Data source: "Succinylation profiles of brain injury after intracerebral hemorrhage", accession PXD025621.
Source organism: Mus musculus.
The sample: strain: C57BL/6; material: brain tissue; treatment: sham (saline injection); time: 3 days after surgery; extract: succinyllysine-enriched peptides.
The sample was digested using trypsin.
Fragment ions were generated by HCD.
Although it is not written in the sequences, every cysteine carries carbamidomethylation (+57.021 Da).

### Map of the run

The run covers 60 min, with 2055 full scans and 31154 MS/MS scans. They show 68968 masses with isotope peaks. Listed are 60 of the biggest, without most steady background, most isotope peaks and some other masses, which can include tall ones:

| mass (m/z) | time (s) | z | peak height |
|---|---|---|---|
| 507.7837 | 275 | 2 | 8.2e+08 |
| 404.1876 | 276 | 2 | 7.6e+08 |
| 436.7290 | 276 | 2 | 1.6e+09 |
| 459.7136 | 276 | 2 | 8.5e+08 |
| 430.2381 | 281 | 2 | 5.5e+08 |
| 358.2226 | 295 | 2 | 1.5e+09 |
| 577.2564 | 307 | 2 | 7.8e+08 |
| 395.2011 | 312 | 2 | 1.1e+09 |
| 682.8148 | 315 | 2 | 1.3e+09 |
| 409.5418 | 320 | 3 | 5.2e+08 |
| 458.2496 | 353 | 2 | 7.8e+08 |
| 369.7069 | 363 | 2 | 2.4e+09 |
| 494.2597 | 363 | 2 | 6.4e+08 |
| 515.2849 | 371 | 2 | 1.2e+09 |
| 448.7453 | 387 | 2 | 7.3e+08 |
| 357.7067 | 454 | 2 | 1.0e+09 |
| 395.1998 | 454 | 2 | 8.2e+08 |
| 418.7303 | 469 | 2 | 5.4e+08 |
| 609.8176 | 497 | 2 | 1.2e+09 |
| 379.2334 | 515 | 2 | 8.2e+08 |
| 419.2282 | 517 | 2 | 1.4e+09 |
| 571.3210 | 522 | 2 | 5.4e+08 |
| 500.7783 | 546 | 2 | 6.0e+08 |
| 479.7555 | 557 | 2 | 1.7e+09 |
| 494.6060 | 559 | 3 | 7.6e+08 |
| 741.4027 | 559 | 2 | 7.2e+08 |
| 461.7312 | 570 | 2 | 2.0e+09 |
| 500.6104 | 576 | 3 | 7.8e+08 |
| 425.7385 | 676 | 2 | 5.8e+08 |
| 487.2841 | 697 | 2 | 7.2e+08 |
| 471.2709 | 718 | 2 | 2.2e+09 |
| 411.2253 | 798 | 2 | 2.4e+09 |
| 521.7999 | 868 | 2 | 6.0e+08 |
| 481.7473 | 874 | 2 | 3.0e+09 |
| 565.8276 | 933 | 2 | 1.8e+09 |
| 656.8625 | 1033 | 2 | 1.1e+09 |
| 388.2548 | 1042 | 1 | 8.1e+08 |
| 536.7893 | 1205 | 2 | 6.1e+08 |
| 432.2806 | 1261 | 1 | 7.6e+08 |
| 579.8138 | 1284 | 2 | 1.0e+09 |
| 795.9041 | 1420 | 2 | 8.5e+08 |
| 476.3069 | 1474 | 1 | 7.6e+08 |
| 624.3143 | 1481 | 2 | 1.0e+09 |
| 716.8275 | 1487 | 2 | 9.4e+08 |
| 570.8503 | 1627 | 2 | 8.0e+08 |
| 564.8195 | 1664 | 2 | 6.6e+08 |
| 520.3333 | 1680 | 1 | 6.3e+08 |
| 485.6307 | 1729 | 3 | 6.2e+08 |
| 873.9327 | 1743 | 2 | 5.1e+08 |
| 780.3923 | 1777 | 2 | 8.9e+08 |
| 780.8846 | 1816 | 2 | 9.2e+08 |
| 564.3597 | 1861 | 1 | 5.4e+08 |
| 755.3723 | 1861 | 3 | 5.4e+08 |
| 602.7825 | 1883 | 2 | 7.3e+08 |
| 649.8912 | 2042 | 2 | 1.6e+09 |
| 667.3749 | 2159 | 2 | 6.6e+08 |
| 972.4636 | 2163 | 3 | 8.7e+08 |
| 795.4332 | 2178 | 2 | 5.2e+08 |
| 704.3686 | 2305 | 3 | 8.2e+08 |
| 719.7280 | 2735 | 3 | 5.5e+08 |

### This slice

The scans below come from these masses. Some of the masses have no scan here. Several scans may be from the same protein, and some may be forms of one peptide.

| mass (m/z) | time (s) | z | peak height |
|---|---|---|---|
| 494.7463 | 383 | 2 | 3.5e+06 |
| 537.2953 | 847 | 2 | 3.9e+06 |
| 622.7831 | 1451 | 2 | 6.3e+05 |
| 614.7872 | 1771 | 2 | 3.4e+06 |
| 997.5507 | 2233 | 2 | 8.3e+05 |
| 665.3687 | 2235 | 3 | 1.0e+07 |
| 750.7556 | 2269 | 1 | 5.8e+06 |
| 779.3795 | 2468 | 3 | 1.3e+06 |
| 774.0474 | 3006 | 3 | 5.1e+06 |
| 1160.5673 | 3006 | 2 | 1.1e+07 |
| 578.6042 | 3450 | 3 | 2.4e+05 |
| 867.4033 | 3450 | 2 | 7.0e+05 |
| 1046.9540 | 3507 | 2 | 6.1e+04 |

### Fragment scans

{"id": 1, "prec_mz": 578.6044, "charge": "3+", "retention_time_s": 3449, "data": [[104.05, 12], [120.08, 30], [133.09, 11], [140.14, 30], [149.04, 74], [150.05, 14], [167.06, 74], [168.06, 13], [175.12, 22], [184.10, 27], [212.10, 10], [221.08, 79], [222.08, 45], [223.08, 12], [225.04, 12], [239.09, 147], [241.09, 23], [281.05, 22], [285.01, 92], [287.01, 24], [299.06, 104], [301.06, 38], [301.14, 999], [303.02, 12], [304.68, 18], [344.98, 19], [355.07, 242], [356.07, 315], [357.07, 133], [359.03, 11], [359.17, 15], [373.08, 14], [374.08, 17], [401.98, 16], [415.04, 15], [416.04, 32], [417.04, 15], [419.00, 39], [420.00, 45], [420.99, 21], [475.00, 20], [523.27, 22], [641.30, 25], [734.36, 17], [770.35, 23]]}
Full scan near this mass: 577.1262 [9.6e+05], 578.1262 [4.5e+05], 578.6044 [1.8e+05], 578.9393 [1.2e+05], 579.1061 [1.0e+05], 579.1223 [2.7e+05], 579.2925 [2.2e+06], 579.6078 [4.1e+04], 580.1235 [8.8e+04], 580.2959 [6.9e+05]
Fragment matches: 175.12 is y1 +R, 641.30 is y5, 770.35 is y6 +E, 212.10 is b2 +PN, 359.17 is b3 +F, 734.36 is b5 +FK(+100.02), 104.05 is imm. M, 120.08 is imm. F
Proposed peptide: PNFFK(+100.02)MVEGFFDR (prob. 0.40)

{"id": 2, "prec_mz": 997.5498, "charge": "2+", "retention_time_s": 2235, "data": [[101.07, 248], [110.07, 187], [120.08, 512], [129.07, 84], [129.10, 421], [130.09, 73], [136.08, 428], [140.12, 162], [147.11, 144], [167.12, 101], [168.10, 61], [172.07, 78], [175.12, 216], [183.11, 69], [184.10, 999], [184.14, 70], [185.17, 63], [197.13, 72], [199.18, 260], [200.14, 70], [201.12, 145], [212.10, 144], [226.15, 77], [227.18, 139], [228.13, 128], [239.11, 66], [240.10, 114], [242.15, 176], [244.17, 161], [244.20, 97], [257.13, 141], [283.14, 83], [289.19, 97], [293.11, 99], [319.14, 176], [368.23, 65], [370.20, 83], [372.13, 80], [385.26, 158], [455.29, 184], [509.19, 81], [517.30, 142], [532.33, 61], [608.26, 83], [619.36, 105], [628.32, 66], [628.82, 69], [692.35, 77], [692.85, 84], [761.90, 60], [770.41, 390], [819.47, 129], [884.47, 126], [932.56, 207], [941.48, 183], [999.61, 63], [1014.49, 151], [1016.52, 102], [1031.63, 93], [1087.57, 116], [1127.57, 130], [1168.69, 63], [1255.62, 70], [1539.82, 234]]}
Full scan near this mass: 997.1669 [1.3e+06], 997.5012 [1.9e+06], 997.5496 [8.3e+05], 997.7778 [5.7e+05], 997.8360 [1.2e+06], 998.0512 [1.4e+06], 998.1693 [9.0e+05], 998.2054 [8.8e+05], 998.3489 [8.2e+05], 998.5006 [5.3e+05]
Fragment matches: 175.12 is y1 +R, 385.26 is y3 +PI, 532.33 is y4 +F, 619.36 is y5 +S, 819.47 is y7 +SL, 932.56 is y8 +L, 1031.63 is y9 +V, 1168.69 is y10 +H, 1539.82 is y13 +PCN, 770.41 is y13++, 884.47 is y14++ +K(+100.02), 227.18 is b2 +II, 455.29 is b3 +K(+100.02), 368.23 is y3-NH3, 761.90 is y13-NH3++, 199.18 is a2, 372.13 is internal PCN, 509.19 is internal PCNH, 110.07 is imm. H, 120.08 is imm. F
Proposed peptide: IIK(+100.02)PCNHVLSLSFPIR (prob. 0.99)

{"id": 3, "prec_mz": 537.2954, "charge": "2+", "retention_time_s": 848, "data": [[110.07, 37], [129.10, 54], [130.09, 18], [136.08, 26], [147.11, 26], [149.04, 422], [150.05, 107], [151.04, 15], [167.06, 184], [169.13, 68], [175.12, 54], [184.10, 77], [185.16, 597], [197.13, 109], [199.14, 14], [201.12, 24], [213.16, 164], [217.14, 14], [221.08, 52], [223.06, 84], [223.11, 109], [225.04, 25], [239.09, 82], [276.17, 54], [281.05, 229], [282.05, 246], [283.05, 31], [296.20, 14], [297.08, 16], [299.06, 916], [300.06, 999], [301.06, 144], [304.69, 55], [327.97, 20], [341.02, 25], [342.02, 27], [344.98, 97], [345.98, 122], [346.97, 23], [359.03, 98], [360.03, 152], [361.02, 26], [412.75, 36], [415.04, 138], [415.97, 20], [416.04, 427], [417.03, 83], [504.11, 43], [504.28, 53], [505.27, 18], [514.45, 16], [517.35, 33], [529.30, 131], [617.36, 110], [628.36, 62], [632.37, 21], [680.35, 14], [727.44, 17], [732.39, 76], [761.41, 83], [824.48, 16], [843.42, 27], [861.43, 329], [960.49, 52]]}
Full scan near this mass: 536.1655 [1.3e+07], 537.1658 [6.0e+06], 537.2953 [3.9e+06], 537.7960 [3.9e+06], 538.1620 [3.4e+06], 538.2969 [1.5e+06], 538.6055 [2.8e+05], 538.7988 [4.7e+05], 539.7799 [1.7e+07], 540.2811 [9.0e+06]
Fragment matches: 175.12 is y1 +R, 276.17 is y2 +T, 504.28 is y3 +K(+100.02), 617.36 is y4 +L, 732.39 is y5 +D, 861.43 is y6 +E, 960.49 is y7 +V, 213.16 is b2 +LV, 843.42 is y6-H2O, 185.16 is a2
Proposed peptide: LVEDLK(+100.02)TR (prob. 0.99)

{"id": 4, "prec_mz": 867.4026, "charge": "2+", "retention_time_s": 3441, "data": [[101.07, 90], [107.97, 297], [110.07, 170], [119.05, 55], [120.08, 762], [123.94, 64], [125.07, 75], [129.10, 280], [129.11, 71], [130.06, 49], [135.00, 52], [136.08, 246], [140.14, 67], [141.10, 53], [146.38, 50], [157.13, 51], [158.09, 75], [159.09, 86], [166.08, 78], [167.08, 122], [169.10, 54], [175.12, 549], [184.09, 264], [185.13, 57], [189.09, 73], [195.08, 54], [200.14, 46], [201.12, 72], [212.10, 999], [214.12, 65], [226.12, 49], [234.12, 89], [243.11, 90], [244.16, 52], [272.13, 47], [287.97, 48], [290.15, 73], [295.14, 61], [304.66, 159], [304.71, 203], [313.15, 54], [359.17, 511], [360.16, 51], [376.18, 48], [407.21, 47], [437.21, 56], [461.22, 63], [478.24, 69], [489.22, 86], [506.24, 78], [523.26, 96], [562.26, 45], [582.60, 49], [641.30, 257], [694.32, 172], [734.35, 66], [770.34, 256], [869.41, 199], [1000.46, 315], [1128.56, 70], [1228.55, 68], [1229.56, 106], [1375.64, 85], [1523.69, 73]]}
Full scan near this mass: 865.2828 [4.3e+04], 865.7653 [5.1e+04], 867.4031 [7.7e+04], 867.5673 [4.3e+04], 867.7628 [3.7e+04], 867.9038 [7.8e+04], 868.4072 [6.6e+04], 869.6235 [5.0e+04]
Fragment matches: 175.12 is y1 +R, 290.15 is y2 +D, 437.21 is y3 +F, 641.30 is y5 +GF, 770.34 is y6 +E, 869.41 is y7 +V, 1000.46 is y8 +M, 1375.64 is y10 +FK(+100.02), 212.10 is b2 +PN, 359.17 is b3 +F, 506.24 is b4 +F, 734.35 is b5 +K(+100.02), 158.09 is y1-NH3, 195.08 is b2-NH3, 489.22 is b4-NH3, 478.24 is a4, 295.14 is internal FF, 120.08 is imm. F, 129.11 is imm. R
Proposed peptide: PNFFK(+100.02)MVEGFFDR (prob. 0.90)

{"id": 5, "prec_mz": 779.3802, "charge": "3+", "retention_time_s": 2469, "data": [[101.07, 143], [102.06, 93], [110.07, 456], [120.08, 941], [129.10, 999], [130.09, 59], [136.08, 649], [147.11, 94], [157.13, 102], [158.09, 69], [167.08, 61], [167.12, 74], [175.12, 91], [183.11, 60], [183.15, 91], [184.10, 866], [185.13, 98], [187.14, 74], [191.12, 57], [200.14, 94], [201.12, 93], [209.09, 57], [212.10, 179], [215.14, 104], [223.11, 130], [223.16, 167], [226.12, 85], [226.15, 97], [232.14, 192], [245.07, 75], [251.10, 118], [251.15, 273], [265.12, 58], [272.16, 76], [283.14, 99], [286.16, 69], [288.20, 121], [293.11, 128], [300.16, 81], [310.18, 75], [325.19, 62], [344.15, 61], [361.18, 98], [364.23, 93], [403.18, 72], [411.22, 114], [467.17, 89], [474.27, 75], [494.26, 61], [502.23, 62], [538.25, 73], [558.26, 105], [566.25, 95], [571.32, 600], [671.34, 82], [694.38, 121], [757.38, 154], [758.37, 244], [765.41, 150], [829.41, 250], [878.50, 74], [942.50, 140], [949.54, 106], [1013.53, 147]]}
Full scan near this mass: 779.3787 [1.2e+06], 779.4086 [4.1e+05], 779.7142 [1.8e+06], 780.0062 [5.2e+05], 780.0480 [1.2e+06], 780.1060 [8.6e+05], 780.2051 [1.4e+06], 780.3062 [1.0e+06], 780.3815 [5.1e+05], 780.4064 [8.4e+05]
Fragment matches: 147.11 is y1 +K, 310.18 is y2 +Y, 411.22 is y3 +T, 558.26 is y4 +M(+15.99), 671.34 is y5 +L, 758.37 is y6 +S, 829.41 is y7 +A, 942.50 is y8 +L, 1013.53 is y9 +A, 251.10 is b2 +YS, 467.17 is b4 +TD, 566.25 is b5 +V, 129.10 is y1-H2O, 130.09 is y1-NH3, 494.26 is y4-CH4SO, 694.38 is y6-CH4SO, 765.41 is y7-CH4SO, 878.50 is y8-CH4SO, 949.54 is y9-CH4SO, 223.11 is a2, 538.25 is a5, 272.16 is internal LAS, 344.15 is internal VDE, 403.18 is internal STDV, 102.06 is imm. E, 136.08 is imm. Y
Proposed peptide: YSTDVSVDEVK(+100.02)ALASLM(+15.99)TYK (prob. 0.99)

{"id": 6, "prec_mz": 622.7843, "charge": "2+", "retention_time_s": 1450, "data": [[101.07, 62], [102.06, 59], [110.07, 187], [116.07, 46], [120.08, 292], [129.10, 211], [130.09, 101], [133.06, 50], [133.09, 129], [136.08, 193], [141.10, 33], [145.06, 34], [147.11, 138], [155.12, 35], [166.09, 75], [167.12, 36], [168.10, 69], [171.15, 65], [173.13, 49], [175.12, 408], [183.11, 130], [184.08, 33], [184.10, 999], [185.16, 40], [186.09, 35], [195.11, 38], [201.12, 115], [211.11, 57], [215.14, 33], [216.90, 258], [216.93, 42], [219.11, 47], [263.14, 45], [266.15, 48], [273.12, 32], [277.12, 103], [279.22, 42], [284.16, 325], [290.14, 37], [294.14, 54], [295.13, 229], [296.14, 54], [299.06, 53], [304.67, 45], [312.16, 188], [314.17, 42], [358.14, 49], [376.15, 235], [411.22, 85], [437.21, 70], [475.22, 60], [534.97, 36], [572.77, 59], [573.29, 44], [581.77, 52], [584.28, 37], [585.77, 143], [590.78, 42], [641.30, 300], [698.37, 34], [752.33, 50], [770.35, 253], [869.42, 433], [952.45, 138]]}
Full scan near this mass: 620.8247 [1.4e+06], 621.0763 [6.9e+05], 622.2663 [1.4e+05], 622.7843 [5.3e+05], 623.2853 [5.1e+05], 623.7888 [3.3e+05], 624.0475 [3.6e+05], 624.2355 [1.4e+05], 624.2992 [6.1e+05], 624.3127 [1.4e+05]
Relative to scan 4, this peptide measures about 489.24 Da lighter. Shared peaks include scan 4's y1, y2, y3, y5, y6 and y7.
Fragment matches: 175.12 is y1 +R, 290.14 is y2 +D, 437.21 is y3 +F, 584.28 is y4 +F, 641.30 is y5 +G, 770.35 is y6 +E, 869.42 is y7 +V, 376.15 is b2 +K(+100.02)M(+15.99), 475.22 is b3 +V, 273.12 is y2-NH3, 752.33 is y6-H2O, 952.45 is y8-CH4SO, 312.16 is b2-CH4SO, 358.14 is b2-H2O, 411.22 is b3-CH4SO, 201.12 is a1, 590.78 is precursor-CH4SO++, 102.06 is imm. E, 120.08 is imm. F
Proposed peptide: K(+100.02)M(+15.99)VEGFFDR (prob. 0.90)

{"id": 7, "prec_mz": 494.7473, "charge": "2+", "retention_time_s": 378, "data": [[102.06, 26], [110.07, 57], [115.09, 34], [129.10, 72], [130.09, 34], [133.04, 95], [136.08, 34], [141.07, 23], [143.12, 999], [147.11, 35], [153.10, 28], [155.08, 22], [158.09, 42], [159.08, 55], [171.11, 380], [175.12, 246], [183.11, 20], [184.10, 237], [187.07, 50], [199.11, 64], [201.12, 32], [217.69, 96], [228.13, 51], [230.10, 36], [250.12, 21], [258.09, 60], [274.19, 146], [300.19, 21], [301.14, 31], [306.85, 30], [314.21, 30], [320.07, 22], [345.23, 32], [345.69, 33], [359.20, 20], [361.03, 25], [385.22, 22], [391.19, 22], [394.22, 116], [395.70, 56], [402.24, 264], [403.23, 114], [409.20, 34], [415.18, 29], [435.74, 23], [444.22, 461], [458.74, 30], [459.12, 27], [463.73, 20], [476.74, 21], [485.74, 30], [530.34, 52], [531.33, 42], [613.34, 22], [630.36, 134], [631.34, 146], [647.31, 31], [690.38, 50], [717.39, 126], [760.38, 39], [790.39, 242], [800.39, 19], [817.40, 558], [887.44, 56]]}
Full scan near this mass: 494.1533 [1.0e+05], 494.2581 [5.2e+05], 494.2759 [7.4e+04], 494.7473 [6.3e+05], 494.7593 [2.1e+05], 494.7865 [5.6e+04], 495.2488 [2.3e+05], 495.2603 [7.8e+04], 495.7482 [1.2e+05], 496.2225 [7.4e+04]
Fragment matches: 175.12 is y1 +R, 345.23 is y3 +GI, 402.24 is y4 +G, 630.36 is y5 +K(+100.02), 790.39 is y6 +C, 395.70 is y6++, 887.44 is y7 +P, 444.22 is y7++, 199.11 is b2 +TP, 158.09 is y1-NH3, 385.22 is y4-NH3, 171.11 is a2, 485.74 is precursor-H2O++, 228.13 is internal GGI, 133.04 is imm. C(cam)
Proposed peptide: TPCK(+100.02)GGIR (prob. 0.99)

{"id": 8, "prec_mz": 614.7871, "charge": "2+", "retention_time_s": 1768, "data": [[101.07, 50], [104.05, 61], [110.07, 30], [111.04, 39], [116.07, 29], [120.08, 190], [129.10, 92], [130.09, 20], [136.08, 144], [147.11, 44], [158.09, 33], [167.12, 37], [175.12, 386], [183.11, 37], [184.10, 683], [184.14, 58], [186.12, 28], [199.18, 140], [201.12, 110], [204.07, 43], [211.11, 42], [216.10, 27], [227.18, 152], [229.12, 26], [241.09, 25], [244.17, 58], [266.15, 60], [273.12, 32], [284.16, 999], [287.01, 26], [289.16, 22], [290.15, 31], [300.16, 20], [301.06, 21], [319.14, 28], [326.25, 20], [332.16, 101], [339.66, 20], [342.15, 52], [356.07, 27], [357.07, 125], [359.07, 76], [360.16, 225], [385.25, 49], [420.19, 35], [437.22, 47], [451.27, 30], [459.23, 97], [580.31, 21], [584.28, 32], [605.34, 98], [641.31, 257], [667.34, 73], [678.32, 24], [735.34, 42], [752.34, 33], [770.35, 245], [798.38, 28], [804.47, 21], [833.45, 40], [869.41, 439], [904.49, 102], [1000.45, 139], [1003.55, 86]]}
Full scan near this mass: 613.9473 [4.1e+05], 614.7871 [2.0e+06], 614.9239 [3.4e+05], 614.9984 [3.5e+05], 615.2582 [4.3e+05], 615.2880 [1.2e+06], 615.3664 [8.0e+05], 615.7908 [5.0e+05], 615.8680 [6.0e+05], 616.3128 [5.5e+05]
Relative to scan 6, this peptide measures about 15.99 Da lighter. Shared peaks include scan 6's y1, y2, y3, y4, y5, y6 and y7. Moved by the same mass: that scan's b2 to 360.16, b3 to 459.23.
Fragment matches: 175.12 is y1 +R, 290.15 is y2 +D, 437.22 is y3 +F, 584.28 is y4 +F, 641.31 is y5 +G, 770.35 is y6 +E, 869.41 is y7 +V, 1000.45 is y8 +M, 360.16 is b2 +K(+100.02)M, 459.23 is b3 +V, 158.09 is y1-NH3, 273.12 is y2-NH3, 420.19 is y3-NH3, 752.34 is y6-H2O, 342.15 is b2-H2O, 201.12 is a1, 332.16 is a2, 104.05 is imm. M, 120.08 is imm. F
Proposed peptide: K(+100.02)MVEGFFDR (prob. 0.90)

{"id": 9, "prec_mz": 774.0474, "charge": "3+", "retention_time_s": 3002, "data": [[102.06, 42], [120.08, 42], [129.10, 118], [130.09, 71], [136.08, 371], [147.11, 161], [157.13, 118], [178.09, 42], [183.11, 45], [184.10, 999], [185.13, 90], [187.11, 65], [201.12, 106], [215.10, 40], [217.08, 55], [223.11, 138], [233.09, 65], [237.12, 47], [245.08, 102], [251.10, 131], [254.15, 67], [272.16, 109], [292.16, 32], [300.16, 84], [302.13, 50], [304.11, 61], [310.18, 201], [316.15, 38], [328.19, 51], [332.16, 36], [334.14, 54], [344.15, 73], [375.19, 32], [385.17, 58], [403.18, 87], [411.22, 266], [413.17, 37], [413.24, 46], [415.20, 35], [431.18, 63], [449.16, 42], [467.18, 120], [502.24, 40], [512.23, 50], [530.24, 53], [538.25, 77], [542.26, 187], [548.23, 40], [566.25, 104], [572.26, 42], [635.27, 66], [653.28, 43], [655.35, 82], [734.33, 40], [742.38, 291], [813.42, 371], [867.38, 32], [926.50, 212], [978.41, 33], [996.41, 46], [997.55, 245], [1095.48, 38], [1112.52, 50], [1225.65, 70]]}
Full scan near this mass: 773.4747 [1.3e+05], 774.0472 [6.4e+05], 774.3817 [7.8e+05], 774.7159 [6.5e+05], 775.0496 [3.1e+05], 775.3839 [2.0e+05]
Against scan 5, the neutral mass is about 16.00 Da lighter. Shared peaks include that scan's b2, b4, b5, y1, y2 and y3. Moved by the same mass: scan 5's y4 to 542.26, y5 to 655.35, y6 to 742.38, y7 to 813.42, y8 to 926.50.
Fragment matches: 147.11 is y1 +K, 310.18 is y2 +Y, 411.22 is y3 +T, 542.26 is y4 +M, 655.35 is y5 +L, 742.38 is y6 +S, 813.42 is y7 +A, 926.50 is y8 +L, 997.55 is y9 +A, 1225.65 is y10 +K(+100.02), 251.10 is b2 +YS, 467.18 is b4 +TD, 566.25 is b5 +V, 653.28 is b6 +S, 867.38 is b8 +VD, 996.41 is b9 +E, 1095.48 is b10 +V, 129.10 is y1-H2O, 130.09 is y1-NH3, 292.16 is y2-H2O, 233.09 is b2-H2O, 334.14 is b3-H2O, 449.16 is b4-H2O, 548.23 is b5-H2O, 635.27 is b6-H2O, 734.33 is b7-H2O, 978.41 is b9-H2O, 223.11 is a2, 538.25 is a5, 157.13 is internal AL-CO, 183.11 is internal SL-H2O, 185.13 is internal AL, 187.11 is internal VS, 201.12 is internal SL, 215.10 is internal DV, 217.08 is internal TD, 245.08 is internal DE, 254.15 is internal LAS-H2O, 272.16 is internal LAS, 300.16 is internal K(+100.02)A, 302.13 is internal DVS, 304.11 is internal STD, 316.15 is internal TDV, 328.19 is internal VK(+100.02), 332.16 is internal SLM, 344.15 is internal VDE, 403.18 is internal STDV, 413.24 is internal K(+100.02)AL, 431.18 is internal SVDE, 572.26 is internal DEVK(+100.02), 102.06 is imm. E, 136.08 is imm. Y
Proposed peptide: YSTDVSVDEVK(+100.02)ALASLMTYK (prob. 0.99)

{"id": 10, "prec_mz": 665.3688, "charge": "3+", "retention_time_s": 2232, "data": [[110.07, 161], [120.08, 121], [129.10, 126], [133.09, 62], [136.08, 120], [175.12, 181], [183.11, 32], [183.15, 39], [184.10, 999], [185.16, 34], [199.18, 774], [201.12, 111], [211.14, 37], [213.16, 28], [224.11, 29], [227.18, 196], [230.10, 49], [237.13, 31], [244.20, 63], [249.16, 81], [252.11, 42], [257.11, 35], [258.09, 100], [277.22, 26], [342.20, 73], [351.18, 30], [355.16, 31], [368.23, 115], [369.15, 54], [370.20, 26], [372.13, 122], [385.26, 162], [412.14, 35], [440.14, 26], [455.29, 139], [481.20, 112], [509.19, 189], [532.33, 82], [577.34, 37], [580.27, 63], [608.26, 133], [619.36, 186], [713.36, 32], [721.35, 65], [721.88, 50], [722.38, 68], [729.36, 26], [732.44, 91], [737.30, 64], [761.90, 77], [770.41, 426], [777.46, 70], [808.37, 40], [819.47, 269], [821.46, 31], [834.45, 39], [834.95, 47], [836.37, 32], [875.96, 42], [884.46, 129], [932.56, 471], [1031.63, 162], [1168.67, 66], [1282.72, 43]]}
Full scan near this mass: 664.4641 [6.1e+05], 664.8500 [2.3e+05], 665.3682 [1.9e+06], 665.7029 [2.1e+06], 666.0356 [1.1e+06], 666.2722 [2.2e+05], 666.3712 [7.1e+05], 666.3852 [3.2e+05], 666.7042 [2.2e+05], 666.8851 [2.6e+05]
Same neutral mass as scan 2, in a different charge state and at about the same time. The peaks in common include scan 2's y4, y5, y7, y8, y9, y10, y13++ and y14++.
Fragment matches: 175.12 is y1 +R, 385.26 is y3 +PI, 532.33 is y4 +F, 619.36 is y5 +S, 732.44 is y6 +L, 819.47 is y7 +S, 932.56 is y8 +L, 1031.63 is y9 +V, 1168.67 is y10 +H, 1282.72 is y11 +N, 721.88 is y12++ +C, 770.41 is y13++ +P, 884.46 is y14++ +K(+100.02), 227.18 is b2 +II, 455.29 is b3 +K(+100.02), 368.23 is y3-NH3, 713.36 is y12-NH3++, 761.90 is y13-NH3++, 199.18 is a2, 183.11 is internal LS-H2O, 183.15 is internal PI-CO, 185.16 is internal VL-CO, 201.12 is internal LS, 211.14 is internal PI, 213.16 is internal VL, 224.11 is internal NH-CO, 230.10 is internal PC-CO, 237.13 is internal HV, 252.11 is internal NH, 258.09 is internal PC, 342.20 is internal IK(+100.02), 351.18 is internal NHV, 372.13 is internal PCN, 412.14 is internal CNH, 509.19 is internal PCNH, 608.26 is internal PCNHV, 721.35 is internal PCNHVL, 110.07 is imm. H, 120.08 is imm. F, 722.38 is y12++ 13C
Proposed peptide: IIK(+100.02)PCNHVLSLSFPIR (prob. 0.99)

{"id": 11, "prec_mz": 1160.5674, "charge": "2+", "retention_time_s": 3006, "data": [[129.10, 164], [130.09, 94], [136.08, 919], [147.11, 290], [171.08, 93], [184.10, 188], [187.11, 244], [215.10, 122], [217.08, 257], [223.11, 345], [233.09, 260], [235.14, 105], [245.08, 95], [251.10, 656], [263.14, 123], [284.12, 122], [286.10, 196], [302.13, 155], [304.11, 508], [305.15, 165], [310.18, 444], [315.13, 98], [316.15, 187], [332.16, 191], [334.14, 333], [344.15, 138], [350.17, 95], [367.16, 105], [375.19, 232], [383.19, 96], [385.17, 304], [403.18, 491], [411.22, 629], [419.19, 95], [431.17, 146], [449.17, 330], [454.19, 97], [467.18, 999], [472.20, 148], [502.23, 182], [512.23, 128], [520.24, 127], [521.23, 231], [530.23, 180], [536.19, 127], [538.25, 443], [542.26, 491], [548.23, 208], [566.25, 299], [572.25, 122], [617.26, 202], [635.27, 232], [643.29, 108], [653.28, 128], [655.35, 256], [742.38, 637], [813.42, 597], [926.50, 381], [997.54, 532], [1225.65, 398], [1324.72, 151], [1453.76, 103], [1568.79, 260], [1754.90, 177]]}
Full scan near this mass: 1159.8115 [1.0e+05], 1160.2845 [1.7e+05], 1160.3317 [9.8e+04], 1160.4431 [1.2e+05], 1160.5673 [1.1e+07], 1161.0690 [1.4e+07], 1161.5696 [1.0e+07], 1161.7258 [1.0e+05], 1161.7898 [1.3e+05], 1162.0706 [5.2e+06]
Same neutral mass as scan 9, at another charge and at about the same time. Recurring here: scan 9's y3, y4, y5, y6, y7, y8, y9 and y10.
Fragment matches: 147.11 is y1 +K, 310.18 is y2 +Y, 411.22 is y3 +T, 542.26 is y4 +M, 655.35 is y5 +L, 742.38 is y6 +S, 813.42 is y7 +A, 926.50 is y8 +L, 997.54 is y9 +A, 1225.65 is y10 +K(+100.02), 1324.72 is y11 +V, 1453.76 is y12 +E, 1568.79 is y13 +D, 1754.90 is y15 +SV, 251.10 is b2 +YS, 467.18 is b4 +TD, 566.25 is b5 +V, 653.28 is b6 +S, 129.10 is y1-H2O, 130.09 is y1-NH3, 233.09 is b2-H2O, 334.14 is b3-H2O, 449.17 is b4-H2O, 548.23 is b5-H2O, 635.27 is b6-H2O, 223.11 is a2, 538.25 is a5, 187.11 is internal VS, 215.10 is internal DV, 217.08 is internal TD, 245.08 is internal DE, 284.12 is internal DVS-H2O, 286.10 is internal STD-H2O, 302.13 is internal DVS, 304.11 is internal STD, 344.15 is internal VDE, 403.18 is internal STDV, 572.25 is internal DEVK(+100.02), 136.08 is imm. Y
Proposed peptide: YSTDVSVDEVK(+100.02)ALASLMTYK (prob. 0.99)

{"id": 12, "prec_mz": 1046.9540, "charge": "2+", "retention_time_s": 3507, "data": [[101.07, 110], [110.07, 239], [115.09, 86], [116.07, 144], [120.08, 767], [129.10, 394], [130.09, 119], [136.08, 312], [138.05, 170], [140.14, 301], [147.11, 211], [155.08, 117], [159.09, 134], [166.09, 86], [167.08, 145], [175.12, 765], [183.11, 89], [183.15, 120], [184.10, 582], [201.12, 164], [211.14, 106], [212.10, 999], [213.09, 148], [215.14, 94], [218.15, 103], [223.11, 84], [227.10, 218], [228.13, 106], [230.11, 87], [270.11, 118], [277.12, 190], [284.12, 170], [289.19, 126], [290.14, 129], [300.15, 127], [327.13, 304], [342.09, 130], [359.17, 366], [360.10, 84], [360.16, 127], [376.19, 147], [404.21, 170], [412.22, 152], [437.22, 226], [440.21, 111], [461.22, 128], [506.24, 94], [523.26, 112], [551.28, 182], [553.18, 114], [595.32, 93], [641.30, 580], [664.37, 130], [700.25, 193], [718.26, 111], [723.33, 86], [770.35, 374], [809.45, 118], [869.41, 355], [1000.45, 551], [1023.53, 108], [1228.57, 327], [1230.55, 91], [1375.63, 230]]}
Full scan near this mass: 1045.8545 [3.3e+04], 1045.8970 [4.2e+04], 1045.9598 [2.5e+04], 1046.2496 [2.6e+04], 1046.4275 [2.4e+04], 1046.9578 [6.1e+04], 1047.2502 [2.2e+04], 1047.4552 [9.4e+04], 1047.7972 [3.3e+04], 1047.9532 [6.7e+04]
Relative to scan 4, the neutral mass is about 359.10 Da heavier. Recurring here: that scan's y1, y2, y3, y5, y6, y7, y8 and y10. Shifted by that mass: that scan's b3 to 718.26 (b6 here).
Fragment matches: 175.12 is y1 +R, 290.14 is y2 +D, 437.22 is y3 +F, 641.30 is y5 +GF, 770.35 is y6 +E, 869.41 is y7 +V, 1000.45 is y8 +M, 1228.57 is y9 +K(+100.02), 1375.63 is y10 +F, 360.10 is b3 +EDD, 718.26 is b6 +PNF, 342.09 is b3-H2O, 553.18 is b5-H2O, 700.25 is b6-H2O, 327.13 is internal DPN, 359.17 is internal PNF, 506.24 is internal PNFF, 523.26 is internal FFK(+100.02), 120.08 is imm. F
Proposed peptide: EDDPNFFK(+100.02)MVEGFFDR (prob. 0.99)

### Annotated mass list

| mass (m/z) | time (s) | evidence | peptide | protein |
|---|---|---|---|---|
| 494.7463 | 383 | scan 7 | TPCK(+100.02)GGIR | Glud1 |
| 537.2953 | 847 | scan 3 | LVEDLK(+100.02)TR | Glud1 (or a close relative) |
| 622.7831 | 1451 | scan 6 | K(+100.02)M(+15.99)VEGFFDR | Glud1 |
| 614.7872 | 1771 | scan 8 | K(+100.02)MVEGFFDR | Glud1 |
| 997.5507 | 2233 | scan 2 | IIK(+100.02)PCNHVLSLSFPIR | Glud1 |
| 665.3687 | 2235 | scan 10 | IIK(+100.02)PCNHVLSLSFPIR | Glud1 |
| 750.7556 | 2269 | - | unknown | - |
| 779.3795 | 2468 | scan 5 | YSTDVSVDEVK(+100.02)ALASLM(+15.99)TYK | Glud1 |
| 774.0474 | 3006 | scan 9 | YSTDVSVDEVK(+100.02)ALASLMTYK | Glud1 |
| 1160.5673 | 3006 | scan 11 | YSTDVSVDEVK(+100.02)ALASLMTYK | Glud1 |
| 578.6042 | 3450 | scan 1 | PNFFK(+100.02)MVEGFFDR (only a guess) | Glud1, if the peptide is right |
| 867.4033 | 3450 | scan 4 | PNFFK(+100.02)MVEGFFDR | Glud1 |
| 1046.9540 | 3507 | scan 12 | EDDPNFFK(+100.02)MVEGFFDR | Glud1 |

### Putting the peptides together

- Scans 2, 3, 4, 5, 6, 7, 8, 9, 10, 11 and 12: 7 peptides of Glutamate dehydrogenase 1, mitochondrial (Glud1, P26443). These scans cover residues 61-76, 85-92, 108-123 and 144-171 of its 558 residues. 1 of the peptides could also come from a close relative. Scan 1 may belong here too.